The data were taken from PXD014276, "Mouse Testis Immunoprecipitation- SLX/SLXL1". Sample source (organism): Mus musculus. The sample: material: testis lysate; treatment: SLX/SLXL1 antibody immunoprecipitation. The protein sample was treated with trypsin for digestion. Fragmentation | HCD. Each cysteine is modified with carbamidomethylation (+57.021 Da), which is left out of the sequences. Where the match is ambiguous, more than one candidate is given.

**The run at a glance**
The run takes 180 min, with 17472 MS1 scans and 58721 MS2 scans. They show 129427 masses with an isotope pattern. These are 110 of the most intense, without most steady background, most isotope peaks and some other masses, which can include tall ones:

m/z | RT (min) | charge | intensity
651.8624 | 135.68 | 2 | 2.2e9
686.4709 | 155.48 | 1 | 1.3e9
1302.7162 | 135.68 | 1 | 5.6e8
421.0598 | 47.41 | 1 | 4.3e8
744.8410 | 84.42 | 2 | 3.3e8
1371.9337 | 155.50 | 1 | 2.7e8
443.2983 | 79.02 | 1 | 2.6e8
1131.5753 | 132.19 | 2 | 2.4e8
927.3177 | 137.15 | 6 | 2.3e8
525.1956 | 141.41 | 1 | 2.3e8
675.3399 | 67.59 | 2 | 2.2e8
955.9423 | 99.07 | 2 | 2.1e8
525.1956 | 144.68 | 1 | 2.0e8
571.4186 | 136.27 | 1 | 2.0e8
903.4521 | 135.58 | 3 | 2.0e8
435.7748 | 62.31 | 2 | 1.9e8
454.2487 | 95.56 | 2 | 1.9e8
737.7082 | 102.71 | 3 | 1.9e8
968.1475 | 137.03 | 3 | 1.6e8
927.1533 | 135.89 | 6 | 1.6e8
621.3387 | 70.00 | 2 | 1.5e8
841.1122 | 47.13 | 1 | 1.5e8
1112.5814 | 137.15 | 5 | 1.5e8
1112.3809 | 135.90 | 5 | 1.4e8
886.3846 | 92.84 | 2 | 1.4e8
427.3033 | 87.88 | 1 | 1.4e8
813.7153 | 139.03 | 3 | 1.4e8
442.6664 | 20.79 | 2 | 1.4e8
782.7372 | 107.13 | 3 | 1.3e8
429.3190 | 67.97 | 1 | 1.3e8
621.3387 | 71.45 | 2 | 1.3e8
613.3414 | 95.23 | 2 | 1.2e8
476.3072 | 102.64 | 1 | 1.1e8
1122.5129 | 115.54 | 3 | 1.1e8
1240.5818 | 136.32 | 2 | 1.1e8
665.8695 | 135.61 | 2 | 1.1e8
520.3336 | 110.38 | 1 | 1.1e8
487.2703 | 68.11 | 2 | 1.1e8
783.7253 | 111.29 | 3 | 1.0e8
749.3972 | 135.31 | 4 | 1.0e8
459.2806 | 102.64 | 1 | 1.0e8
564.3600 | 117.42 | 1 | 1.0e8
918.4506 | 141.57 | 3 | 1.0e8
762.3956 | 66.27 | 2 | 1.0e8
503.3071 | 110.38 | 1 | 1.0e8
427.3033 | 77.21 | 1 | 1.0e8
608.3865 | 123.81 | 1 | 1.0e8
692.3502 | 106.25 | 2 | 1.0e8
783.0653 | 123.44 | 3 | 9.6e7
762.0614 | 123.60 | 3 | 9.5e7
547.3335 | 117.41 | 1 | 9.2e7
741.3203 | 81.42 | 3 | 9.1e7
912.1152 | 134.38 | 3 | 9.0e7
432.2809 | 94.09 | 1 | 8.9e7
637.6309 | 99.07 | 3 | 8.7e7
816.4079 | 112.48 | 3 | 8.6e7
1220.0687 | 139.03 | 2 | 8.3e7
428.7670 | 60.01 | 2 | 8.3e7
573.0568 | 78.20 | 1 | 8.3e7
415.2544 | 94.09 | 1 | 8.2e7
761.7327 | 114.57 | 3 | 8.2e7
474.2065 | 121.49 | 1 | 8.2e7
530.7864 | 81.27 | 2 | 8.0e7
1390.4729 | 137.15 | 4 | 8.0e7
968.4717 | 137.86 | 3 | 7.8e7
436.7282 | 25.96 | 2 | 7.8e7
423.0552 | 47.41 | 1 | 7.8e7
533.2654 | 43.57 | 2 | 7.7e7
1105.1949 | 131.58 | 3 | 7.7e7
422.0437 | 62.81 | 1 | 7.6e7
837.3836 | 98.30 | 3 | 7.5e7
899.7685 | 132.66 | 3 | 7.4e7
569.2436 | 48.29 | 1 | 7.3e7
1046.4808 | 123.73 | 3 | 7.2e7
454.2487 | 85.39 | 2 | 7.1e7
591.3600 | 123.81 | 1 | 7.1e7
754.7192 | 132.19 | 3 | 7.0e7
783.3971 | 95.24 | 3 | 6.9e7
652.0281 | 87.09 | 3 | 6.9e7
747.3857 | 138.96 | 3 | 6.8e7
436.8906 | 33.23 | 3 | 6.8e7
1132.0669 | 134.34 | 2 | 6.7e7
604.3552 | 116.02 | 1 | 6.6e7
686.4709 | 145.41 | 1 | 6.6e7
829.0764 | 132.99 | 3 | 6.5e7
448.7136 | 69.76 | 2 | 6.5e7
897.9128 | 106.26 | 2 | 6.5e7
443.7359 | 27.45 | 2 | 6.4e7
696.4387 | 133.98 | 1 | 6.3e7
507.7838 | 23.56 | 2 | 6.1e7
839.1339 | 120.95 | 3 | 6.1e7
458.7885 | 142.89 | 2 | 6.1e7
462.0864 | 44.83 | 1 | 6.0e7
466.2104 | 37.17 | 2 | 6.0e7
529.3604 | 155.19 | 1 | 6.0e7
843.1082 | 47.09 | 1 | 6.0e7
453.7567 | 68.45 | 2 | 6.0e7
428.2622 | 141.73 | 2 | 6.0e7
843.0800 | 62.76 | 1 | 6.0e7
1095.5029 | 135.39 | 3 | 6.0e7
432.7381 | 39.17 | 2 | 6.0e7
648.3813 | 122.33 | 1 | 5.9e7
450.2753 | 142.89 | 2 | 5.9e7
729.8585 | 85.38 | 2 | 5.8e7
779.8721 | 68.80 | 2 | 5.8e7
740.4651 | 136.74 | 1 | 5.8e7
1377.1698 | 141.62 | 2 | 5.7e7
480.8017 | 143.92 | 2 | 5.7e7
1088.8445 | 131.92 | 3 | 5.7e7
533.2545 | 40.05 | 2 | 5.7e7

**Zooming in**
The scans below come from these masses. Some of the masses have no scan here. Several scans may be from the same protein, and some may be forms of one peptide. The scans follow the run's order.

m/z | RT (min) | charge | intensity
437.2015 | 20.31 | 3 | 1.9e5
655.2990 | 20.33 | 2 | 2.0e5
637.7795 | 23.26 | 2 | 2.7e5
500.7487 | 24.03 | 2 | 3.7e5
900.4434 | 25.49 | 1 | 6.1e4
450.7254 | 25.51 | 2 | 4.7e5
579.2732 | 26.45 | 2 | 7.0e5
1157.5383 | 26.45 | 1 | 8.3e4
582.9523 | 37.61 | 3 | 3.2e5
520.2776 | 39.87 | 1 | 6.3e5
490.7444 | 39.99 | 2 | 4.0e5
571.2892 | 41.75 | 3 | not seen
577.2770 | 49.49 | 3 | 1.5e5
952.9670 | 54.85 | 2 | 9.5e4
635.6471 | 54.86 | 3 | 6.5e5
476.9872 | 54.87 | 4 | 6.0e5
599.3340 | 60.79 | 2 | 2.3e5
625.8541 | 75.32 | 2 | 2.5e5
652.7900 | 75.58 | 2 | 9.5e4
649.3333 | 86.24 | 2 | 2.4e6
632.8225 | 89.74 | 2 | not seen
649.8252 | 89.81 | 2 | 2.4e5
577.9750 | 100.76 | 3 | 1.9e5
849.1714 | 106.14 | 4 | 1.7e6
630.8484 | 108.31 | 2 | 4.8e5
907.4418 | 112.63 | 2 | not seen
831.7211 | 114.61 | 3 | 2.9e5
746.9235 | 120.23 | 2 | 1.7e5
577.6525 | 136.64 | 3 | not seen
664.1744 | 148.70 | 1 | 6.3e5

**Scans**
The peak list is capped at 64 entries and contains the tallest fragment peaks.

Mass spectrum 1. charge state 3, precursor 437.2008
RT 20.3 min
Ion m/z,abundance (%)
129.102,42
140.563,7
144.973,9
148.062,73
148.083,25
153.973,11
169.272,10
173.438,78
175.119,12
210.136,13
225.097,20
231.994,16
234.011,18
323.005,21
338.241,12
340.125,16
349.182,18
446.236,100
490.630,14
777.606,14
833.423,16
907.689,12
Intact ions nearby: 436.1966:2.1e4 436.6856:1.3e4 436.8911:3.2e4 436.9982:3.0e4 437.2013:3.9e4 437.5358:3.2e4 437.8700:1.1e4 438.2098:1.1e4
Best candidate: HSDHDSGKPSSR
Reliability: very high, 99%
Ions assigned: {"y1": 175.119, "b2": 225.097, "b3": 340.125, "y3": 349.182, "y4": 446.236}

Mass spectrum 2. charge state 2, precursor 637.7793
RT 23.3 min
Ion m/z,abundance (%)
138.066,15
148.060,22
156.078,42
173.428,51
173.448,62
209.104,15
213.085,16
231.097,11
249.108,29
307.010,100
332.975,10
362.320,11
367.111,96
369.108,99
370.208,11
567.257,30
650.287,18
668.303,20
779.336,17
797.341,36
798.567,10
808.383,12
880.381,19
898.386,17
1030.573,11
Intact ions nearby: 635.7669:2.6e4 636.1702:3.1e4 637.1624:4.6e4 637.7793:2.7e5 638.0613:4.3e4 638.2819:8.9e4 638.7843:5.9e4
Best candidate: HAETQTETQTE
Reliability: very high, 99%
Ions assigned: {"y1": 148.060, "b2": 209.104, "y2-H2O": 231.097, "y2": 249.108, "b5": 567.257, "b6-H2O": 650.287, "b6": 668.303, "b7-H2O": 779.336, "b7": 797.341, "b8-H2O": 880.381, "b8": 898.386}

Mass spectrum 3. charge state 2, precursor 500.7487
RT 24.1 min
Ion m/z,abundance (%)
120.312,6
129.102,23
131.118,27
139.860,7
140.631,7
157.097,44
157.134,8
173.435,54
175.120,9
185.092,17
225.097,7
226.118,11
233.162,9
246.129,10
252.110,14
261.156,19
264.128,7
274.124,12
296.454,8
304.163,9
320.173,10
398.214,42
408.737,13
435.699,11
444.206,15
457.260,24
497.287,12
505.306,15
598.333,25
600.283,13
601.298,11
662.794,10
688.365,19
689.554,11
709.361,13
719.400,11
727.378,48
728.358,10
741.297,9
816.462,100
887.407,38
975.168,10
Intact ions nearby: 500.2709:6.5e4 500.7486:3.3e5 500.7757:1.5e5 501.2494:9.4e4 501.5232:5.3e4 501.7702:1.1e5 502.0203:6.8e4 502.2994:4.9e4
Best candidate: LCETVHNK
Reliability: very high, 99%
Ions assigned: {"y1-H2O": 129.102, "a2": 246.129, "y2": 261.156, "b2": 274.124, "y3": 398.214, "y7-NH3(2+)": 435.699, "y7(2+)": 444.206, "y4": 497.287, "y5": 598.333, "y6-H2O": 709.361, "y6": 727.378, "y7": 887.407}

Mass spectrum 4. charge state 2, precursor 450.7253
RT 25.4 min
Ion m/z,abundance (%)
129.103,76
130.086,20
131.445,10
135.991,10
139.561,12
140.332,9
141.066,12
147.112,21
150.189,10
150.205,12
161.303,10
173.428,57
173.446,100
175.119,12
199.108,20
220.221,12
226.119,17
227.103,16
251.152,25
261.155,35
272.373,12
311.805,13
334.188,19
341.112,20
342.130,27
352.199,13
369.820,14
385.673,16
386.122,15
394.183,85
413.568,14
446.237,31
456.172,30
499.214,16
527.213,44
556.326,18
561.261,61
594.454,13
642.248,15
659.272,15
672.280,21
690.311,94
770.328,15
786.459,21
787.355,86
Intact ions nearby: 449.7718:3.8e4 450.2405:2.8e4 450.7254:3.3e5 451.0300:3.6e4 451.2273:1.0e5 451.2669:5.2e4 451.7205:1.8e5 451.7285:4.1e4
Best candidate: IPEDNANK
Reliability: very high, 99%
Ions assigned: {"y1-H2O": 129.103, "y1-NH3": 130.086, "y1": 147.112, "y2": 261.155, "int PED": 342.130, "y7-NH3(2+)": 385.673, "y7(2+)": 394.183, "y4": 446.237, "int PEDN": 456.172, "int PEDNA": 527.213, "y5": 561.261, "y6": 690.311, "y7-NH3": 770.328, "y7": 787.355}

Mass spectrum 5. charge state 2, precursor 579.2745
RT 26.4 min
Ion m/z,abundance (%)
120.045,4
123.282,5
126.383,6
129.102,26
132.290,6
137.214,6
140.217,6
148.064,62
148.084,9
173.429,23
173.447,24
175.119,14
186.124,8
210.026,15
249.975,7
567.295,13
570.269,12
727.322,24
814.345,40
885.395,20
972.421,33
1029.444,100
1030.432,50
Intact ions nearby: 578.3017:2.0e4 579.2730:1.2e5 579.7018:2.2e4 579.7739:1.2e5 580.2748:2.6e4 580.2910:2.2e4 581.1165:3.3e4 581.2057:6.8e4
Best candidate: KGSASCGTSFR
Reliability: very high, 99%
Ions assigned: {"y1": 175.119, "b2": 186.124, "y5": 567.295, "precursor-H2O(2+)": 570.269, "y6": 727.322, "y7": 814.345, "y8": 885.395, "y9": 972.421, "y10": 1029.444}

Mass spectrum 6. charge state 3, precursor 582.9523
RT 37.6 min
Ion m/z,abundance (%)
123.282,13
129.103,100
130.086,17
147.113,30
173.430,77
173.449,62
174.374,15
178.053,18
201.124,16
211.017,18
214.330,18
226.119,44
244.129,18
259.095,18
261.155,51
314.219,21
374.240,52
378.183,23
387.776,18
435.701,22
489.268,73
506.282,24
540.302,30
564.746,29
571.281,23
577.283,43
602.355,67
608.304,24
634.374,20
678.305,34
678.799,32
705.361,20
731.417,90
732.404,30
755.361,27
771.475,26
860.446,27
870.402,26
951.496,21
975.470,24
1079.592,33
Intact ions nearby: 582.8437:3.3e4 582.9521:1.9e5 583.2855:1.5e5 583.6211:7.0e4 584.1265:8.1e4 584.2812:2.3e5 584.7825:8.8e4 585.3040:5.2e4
Best candidate: QKKEEEDEELDLNK
Reliability: very high, 99%
Ions assigned: {"y1-H2O": 129.103, "y1-NH3": 130.086, "y1": 147.113, "y2-NH3": 244.129, "int EE": 259.095, "y2": 261.155, "y3": 374.240, "b6-NH3(2+)": 378.183, "b7-NH3(2+)": 435.701, "y4": 489.268, "b9-NH3(2+)": 564.746, "precursor-NH3(3+)": 577.283, "y5": 602.355, "b11-H2O(2+)": 678.305, "b11-NH3(2+)": 678.799, "b6-NH3": 755.361, "y7": 860.446, "y8": 975.470}

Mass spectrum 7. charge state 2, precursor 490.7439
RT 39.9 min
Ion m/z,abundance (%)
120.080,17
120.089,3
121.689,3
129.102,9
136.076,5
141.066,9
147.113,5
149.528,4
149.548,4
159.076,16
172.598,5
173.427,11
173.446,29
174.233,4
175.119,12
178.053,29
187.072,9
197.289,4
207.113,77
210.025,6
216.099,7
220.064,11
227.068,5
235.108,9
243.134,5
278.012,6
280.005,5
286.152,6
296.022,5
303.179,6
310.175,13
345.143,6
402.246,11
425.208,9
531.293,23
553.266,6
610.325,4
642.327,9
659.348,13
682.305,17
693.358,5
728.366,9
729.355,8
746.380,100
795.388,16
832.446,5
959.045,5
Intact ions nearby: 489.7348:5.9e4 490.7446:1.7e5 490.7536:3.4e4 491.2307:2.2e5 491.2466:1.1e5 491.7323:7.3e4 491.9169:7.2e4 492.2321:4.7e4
Best candidate: SFSQEVQR
Reliability: very high, 99%
Ions assigned: {"immonium F": 120.080, "y1": 175.119, "a2": 207.113, "int SQ": 216.099, "b2": 235.108, "y2-NH3": 286.152, "y2": 303.179, "int SQE": 345.143, "y3": 402.246, "y4": 531.293, "y5-NH3": 642.327, "y5": 659.348, "y6-H2O": 728.366, "y6-NH3": 729.355, "y6": 746.380}

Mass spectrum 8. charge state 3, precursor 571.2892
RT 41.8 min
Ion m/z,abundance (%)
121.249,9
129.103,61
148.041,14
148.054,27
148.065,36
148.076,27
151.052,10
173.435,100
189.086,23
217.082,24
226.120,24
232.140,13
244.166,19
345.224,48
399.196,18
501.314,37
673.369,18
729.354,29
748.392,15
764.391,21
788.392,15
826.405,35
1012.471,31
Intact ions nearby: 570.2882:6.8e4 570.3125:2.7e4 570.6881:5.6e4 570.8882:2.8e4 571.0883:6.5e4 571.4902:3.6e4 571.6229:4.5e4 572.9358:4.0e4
Best candidate: TDELIKDAPTTQHDK
Reliability: high, 90%
Ions assigned: {"y1-H2O": 129.103, "a2": 189.086, "b2": 217.082, "y3": 399.196, "y6": 729.354, "y13(2+)": 748.392, "y7": 826.405, "y9": 1012.471}

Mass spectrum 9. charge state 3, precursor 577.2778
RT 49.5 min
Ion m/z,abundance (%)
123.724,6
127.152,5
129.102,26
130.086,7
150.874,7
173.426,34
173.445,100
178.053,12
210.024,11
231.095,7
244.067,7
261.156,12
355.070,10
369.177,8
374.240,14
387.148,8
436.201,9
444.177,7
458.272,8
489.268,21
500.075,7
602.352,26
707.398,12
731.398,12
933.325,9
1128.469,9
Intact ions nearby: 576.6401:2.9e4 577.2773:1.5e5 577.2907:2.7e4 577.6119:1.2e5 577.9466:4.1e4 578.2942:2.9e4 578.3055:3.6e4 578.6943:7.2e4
Relative to scan 6, the neutral mass is about 17.02 Da lighter. The peaks in common include that scan's y2, y3, y4 and y5.
Best candidate: [Gln->pyro-Glu]-QKKEEEDEELDLNK
Reliability: high, 90%
Ions assigned: {"y1-H2O": 129.102, "y1-NH3": 130.086, "y2": 261.156, "b6-H2O(2+)": 369.177, "y3": 374.240, "y4": 489.268, "y5": 602.352, "y6": 731.398, "b9": 1128.469}

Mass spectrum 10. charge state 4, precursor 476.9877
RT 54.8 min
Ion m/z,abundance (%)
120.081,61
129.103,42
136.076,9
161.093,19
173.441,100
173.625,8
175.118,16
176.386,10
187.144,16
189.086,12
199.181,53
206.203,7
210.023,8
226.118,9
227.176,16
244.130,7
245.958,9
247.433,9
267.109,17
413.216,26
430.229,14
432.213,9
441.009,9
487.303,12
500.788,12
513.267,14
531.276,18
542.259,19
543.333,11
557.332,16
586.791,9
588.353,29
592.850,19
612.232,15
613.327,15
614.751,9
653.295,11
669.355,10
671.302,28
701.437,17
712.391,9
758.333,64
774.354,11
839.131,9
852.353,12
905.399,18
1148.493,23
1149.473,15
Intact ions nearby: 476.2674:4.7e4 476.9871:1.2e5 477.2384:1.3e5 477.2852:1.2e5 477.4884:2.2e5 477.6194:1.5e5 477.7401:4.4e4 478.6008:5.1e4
Best candidate: LLTSDKVENFSEEHEK
Reliability: high, 90%
Ions assigned: {"immonium F": 120.081, "y1-H2O": 129.103, "a2": 199.181, "b2": 227.176, "y3": 413.216, "int SDKV": 430.229, "int TSDK": 432.213, "y4": 542.259, "y5-H2O": 653.295, "y5": 671.302, "y6": 758.333, "y7": 905.399, "y9": 1148.493}

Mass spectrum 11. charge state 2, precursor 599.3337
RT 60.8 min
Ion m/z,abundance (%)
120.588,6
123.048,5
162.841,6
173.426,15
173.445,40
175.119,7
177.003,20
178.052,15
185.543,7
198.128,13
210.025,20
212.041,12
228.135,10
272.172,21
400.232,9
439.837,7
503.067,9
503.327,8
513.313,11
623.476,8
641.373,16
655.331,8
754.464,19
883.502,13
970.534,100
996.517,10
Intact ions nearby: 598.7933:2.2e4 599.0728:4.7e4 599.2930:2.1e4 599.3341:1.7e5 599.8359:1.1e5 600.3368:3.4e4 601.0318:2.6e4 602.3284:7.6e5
Best candidate: VQSELQLQPR
Reliability: very high, 99%
Ions assigned: {"y1": 175.119, "b2": 228.135, "y2": 272.172, "y3": 400.232, "y4": 513.313, "y5": 641.373, "y6": 754.464, "y7": 883.502, "y8": 970.534}

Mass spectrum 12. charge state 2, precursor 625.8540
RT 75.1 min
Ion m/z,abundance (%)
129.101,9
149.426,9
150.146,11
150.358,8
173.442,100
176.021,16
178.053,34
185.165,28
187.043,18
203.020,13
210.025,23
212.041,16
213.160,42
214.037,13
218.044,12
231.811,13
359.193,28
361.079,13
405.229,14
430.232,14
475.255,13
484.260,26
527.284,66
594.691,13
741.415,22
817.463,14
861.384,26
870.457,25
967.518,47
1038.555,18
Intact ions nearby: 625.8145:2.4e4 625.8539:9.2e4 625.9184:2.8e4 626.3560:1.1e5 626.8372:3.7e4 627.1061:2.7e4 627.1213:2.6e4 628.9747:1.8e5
Best candidate: VLAPETIPAPDK
Reliability: very high, 99%
Ions assigned: {"y1-H2O": 129.101, "a2": 185.165, "b2": 213.160, "y3": 359.193, "y4": 430.232, "y9-H2O(2+)": 475.255, "y9(2+)": 484.260, "y5": 527.284, "y7": 741.415, "y8": 870.457, "y9": 967.518, "y10": 1038.555}

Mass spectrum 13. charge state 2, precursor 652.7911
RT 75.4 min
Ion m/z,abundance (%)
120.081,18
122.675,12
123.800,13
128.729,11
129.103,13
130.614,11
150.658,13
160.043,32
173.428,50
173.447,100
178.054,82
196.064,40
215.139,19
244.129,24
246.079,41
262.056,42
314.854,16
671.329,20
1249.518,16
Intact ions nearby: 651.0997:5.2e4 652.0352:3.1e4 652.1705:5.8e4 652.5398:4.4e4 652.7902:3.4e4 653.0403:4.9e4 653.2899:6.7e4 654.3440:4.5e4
Best candidate: KDQEEDEQQR
Reliability: low, 60%
Alternative assignments: none of these (low, 40%)
Ions assigned: {"b2": 244.129}

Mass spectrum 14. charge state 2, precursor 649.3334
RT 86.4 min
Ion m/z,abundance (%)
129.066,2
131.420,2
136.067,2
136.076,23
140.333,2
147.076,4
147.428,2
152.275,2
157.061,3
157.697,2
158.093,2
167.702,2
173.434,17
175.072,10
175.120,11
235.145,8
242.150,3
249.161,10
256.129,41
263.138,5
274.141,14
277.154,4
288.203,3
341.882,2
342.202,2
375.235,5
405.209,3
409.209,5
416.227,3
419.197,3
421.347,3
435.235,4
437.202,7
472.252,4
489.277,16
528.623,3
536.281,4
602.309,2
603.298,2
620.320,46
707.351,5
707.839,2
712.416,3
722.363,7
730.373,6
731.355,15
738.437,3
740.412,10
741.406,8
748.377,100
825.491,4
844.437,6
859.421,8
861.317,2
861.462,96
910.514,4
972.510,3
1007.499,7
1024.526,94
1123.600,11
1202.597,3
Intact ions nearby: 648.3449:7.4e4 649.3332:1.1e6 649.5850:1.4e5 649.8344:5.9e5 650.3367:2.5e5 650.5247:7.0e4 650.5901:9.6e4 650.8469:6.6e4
Best candidate: SSVYLQMNSLR
Reliability: very high, 99%
Ions assigned: {"immonium Y": 136.076, "a2": 147.076, "b2-H2O": 157.061, "y1-NH3": 158.093, "b2": 175.072, "y1": 175.120, "int VY-CO": 235.145, "int LQ": 242.150, "int YL-CO": 249.161, "b3-H2O": 256.129, "int VY": 263.138, "b3": 274.141, "int YL": 277.154, "y2": 288.203, "y3": 375.235, "a4": 409.209, "b4-H2O": 419.197, "b4": 437.202, "y4-NH3": 472.252, "y4": 489.277, "y5-H2O": 602.309, "y5-NH3": 603.298, "y5": 620.320, "y6-H2O": 730.373, "y6-NH3": 731.355, "y6": 748.377, "y7-NH3": 844.437, "y7": 861.462, "y8-NH3": 1007.499, "y8": 1024.526, "y9": 1123.600}

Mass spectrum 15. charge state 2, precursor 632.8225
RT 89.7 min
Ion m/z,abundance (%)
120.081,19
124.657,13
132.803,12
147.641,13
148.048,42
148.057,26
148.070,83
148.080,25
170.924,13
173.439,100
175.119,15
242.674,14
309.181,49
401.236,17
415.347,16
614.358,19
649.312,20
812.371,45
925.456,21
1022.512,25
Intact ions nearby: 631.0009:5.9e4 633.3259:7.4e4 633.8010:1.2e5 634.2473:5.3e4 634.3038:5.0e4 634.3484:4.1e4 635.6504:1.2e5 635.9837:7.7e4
Best candidate: ELPLYCSGGLR
Reliability: very high, 99%
Ions assigned: {"y1": 175.119, "y6": 649.312, "y7": 812.371, "y8": 925.456, "y9": 1022.512}

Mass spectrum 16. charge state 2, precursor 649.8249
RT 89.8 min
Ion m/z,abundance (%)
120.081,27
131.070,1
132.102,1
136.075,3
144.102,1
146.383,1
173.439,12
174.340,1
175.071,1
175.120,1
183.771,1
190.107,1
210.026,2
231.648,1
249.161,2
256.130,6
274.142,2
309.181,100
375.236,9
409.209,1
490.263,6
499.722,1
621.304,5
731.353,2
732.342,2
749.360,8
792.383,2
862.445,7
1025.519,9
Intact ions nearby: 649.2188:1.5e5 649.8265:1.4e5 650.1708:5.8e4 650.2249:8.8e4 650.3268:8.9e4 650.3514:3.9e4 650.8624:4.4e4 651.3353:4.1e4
Compared with scan 14, this peptide measures about 0.98 Da heavier. Shared peaks include scan 14's b2, b3, y1 and y3. Shifted by that mass: scan 14's y4 to 490.263, y5 to 621.304, y6 to 749.360, y7 to 862.445, y8 to 1025.519.
Best candidate: SSVYLQMN[Deamidated]SLR
Reliability: very high, 99%
Ions assigned: {"immonium Y": 136.075, "b2": 175.071, "y1": 175.120, "b3-H2O": 256.130, "b3": 274.142, "y3": 375.236, "y4": 490.263, "y5": 621.304, "y6-H2O": 731.353, "y6-NH3": 732.342, "y6": 749.360, "y7": 862.445, "y8": 1025.519}

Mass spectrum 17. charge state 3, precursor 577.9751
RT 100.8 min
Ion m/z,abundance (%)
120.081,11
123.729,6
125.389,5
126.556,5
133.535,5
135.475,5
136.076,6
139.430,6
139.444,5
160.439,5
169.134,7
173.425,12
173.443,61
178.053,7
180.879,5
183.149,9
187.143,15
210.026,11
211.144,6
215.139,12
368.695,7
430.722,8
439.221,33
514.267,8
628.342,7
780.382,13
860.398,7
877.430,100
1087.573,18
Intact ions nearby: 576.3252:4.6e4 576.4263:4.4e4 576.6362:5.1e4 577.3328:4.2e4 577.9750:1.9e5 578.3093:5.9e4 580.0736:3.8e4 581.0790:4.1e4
Best candidate: LTITDTPIPGTYHFR
Reliability: high, 90%
Ions assigned: {"immonium F": 120.081, "immonium Y": 136.076, "int PI-CO": 183.149, "a2": 187.143, "int PI": 211.144, "b2": 215.139, "y7(2+)": 439.221, "y6": 780.382, "y7": 877.430, "y9": 1087.573}

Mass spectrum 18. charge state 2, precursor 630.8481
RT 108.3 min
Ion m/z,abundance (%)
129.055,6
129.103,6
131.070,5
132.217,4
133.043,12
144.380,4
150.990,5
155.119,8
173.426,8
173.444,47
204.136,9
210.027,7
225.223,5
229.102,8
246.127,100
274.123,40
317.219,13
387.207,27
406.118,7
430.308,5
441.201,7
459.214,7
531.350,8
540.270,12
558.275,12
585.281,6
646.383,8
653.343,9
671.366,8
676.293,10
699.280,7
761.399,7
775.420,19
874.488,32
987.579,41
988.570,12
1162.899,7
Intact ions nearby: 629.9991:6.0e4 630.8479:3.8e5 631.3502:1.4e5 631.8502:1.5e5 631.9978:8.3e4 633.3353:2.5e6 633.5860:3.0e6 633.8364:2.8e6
Best candidate: CLLVEDTLIGK
Reliability: very high, 99%
Ions assigned: {"y1-H2O": 129.103, "a1": 133.043, "y2": 204.136, "a2": 246.127, "b2": 274.123, "y3": 317.219, "b3": 387.207, "y4": 430.308, "y5": 531.350, "y6": 646.383, "y7": 775.420, "y8": 874.488, "y9": 987.579}

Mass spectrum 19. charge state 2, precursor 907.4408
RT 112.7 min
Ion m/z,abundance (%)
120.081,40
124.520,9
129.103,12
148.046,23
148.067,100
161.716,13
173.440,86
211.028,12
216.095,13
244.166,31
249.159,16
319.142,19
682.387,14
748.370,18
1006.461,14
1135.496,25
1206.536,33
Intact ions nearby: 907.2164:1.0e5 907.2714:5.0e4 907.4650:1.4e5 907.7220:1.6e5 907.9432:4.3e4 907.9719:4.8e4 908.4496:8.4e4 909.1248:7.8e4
Best candidate: LYFAIAEEEANAPGYR
Reliability: high, 90%
Ions assigned: {"immonium F": 120.081, "a2": 249.159, "y7": 748.370, "y9": 1006.461, "y10": 1135.496, "y11": 1206.536}

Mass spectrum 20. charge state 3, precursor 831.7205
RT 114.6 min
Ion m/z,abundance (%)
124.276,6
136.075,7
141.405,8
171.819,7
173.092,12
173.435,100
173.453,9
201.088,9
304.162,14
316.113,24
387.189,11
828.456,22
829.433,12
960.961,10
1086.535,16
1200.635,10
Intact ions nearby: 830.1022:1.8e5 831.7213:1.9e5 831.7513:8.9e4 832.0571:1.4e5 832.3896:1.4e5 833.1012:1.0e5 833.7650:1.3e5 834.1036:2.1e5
Best candidate: AEDVSAMEEANFLEEPLAKDER
Reliability: high, 90%
Ions assigned: {"a2": 173.092, "b2": 201.088, "y2": 304.162, "b3": 316.113, "y7": 828.456, "y16(2+)": 960.961, "y9": 1086.535}

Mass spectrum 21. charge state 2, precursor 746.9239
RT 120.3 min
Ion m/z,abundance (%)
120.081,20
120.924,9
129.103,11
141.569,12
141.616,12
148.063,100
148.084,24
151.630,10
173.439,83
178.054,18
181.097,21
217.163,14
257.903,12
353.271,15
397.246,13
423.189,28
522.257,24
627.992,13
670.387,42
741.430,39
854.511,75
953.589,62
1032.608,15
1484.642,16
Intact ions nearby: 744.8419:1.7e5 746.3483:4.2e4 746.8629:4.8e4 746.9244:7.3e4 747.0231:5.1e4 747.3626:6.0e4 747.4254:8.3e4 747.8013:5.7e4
Best candidate: [Acetyl]-AEPTVVIAPTTVPR
Reliability: high, 90%
Ions assigned: {"int PTVV": 397.246, "b4-H2O": 423.189, "b5-H2O": 522.257, "y6": 670.387, "y7": 741.430, "y8": 854.511, "y9": 953.589}

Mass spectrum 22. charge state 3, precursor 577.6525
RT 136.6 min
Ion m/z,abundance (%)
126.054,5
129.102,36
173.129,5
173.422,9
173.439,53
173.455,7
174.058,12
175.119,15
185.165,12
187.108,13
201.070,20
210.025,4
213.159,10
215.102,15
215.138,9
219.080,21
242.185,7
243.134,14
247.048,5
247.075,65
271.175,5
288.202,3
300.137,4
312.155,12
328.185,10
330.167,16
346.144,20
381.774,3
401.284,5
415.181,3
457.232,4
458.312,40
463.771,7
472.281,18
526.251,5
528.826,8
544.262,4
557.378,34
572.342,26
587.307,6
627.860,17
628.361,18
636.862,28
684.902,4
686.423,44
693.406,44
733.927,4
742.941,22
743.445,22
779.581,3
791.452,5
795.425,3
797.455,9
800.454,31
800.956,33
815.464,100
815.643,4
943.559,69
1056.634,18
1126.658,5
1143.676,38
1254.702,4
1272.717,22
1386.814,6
Best candidate: MDVLESLKEEVGLLR
Reliability: very high, 99%
Ions assigned: {"y1": 175.119, "int VL-CO": 185.165, "int DV-CO": 187.108, "int VL": 213.159, "int DV": 215.102, "int LE-CO": 215.138, "a2": 219.080, "int LK": 242.185, "int LE": 243.134, "b2": 247.075, "y2-NH3": 271.175, "y2": 288.202, "int LES-H2O": 312.155, "int DVL": 328.185, "int LES": 330.167, "b3": 346.144, "y3": 401.284, "int EEVG": 415.181, "int DVLE": 457.232, "y4": 458.312, "y8-NH3(2+)": 463.771, "y8(2+)": 472.281, "y9(2+)": 528.826, "y5": 557.378, "y10(2+)": 572.342, "y11-H2O(2+)": 627.860, "y11-H2O(2+) iso1": 628.361, "y11(2+)": 636.862, "y6": 686.423, "y12(2+)": 693.406, "y13-H2O(2+)": 733.927, "y13(2+)": 742.941, "y13(2+) iso1": 743.445, "y14-H2O(2+)": 791.452, "y7-H2O": 797.455, "y14(2+)": 800.454, "y14(2+) iso1": 800.956, "y7": 815.464, "y8": 943.559, "y9": 1056.634, "y10-NH3": 1126.658, "y10": 1143.676, "y11-H2O": 1254.702, "y11": 1272.717}

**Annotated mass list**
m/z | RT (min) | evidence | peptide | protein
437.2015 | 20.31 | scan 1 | HSDHDSGKPSSR | Carmil1
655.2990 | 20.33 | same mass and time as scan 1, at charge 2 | HSDHDSGKPSSR | Carmil1
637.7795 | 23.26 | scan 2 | HAETQTETQTE | Sh3d21
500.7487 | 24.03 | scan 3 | LCETVHNK | Wapl
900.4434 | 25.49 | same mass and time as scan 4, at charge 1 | IPEDNANK | Wapl
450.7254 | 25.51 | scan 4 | IPEDNANK | Wapl
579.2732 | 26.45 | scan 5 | KGSASCGTSFR | Wapl
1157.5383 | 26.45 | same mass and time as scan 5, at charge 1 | KGSASCGTSFR | Wapl
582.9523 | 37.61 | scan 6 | QKKEEEDEELDLNK | Wapl
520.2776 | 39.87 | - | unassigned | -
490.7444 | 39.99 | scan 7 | SFSQEVQR | Carmil1
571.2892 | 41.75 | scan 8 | TDELIKDAPTTQHDK | Wapl
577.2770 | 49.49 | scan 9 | [Gln->pyro-Glu]-QKKEEEDEELDLNK | Wapl
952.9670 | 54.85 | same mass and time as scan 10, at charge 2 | LLTSDKVENFSEEHEK | Wapl
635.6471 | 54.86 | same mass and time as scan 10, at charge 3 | LLTSDKVENFSEEHEK | Wapl
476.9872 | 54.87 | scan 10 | LLTSDKVENFSEEHEK | Wapl
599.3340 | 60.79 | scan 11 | VQSELQLQPR | Sh3d21
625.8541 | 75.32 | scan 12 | VLAPETIPAPDK | Sh3d21
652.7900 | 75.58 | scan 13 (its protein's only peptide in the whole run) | KDQEEDEQQR (uncertain) | Rabep1, if the peptide is right (rests on one peptide)
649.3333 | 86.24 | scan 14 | SSVYLQMNSLR | Ighv6-6
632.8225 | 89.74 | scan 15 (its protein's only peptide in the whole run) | ELPLYCSGGLR | Becn1 (rests on one peptide)
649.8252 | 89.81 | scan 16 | SSVYLQMN[Deamidated]SLR | Ighv6-6
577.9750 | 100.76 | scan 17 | LTITDTPIPGTYHFR | Stpg4
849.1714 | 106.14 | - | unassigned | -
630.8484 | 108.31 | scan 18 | CLLVEDTLIGK | Wapl
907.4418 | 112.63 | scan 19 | LYFAIAEEEANAPGYR | Carmil1
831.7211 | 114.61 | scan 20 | AEDVSAMEEANFLEEPLAKDER | Sh3d21
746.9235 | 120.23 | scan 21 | [Acetyl]-AEPTVVIAPTTVPR | Stpg4
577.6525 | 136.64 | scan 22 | MDVLESLKEEVGLLR | Sh3d21
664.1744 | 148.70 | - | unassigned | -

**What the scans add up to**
- Scans 1, 7 and 19: 3 peptides of Uncharacterized protein (Carmil1, Q9CTA1). These scans cover residues 16-23, 30-41 and 48-63 of its 113 residues.
- Scans 2, 11, 12, 20 and 22: 5 peptides of SH3 domain-containing protein 21 (Sh3d21, Q7TSG5). These scans cover residues 2-11, 249-260, 397-418, 482-496 and 539-549 of its 549 residues.
- Scans 3, 4, 5, 6, 8, 9, 10 and 18: 7 peptides of Wings apart-like protein homolog (Wapl, Q65Z40). These scans cover residues 133-143, 150-157, 163-178, 347-357, 784-791, 1064-1078 and 1104-1117 of its 1200 residues.
- Scans 17 and 21: 2 peptides of Protein STPG4 (Stpg4, Q9DAG5). These scans cover residues 2-15 and 45-59 of its 247 residues.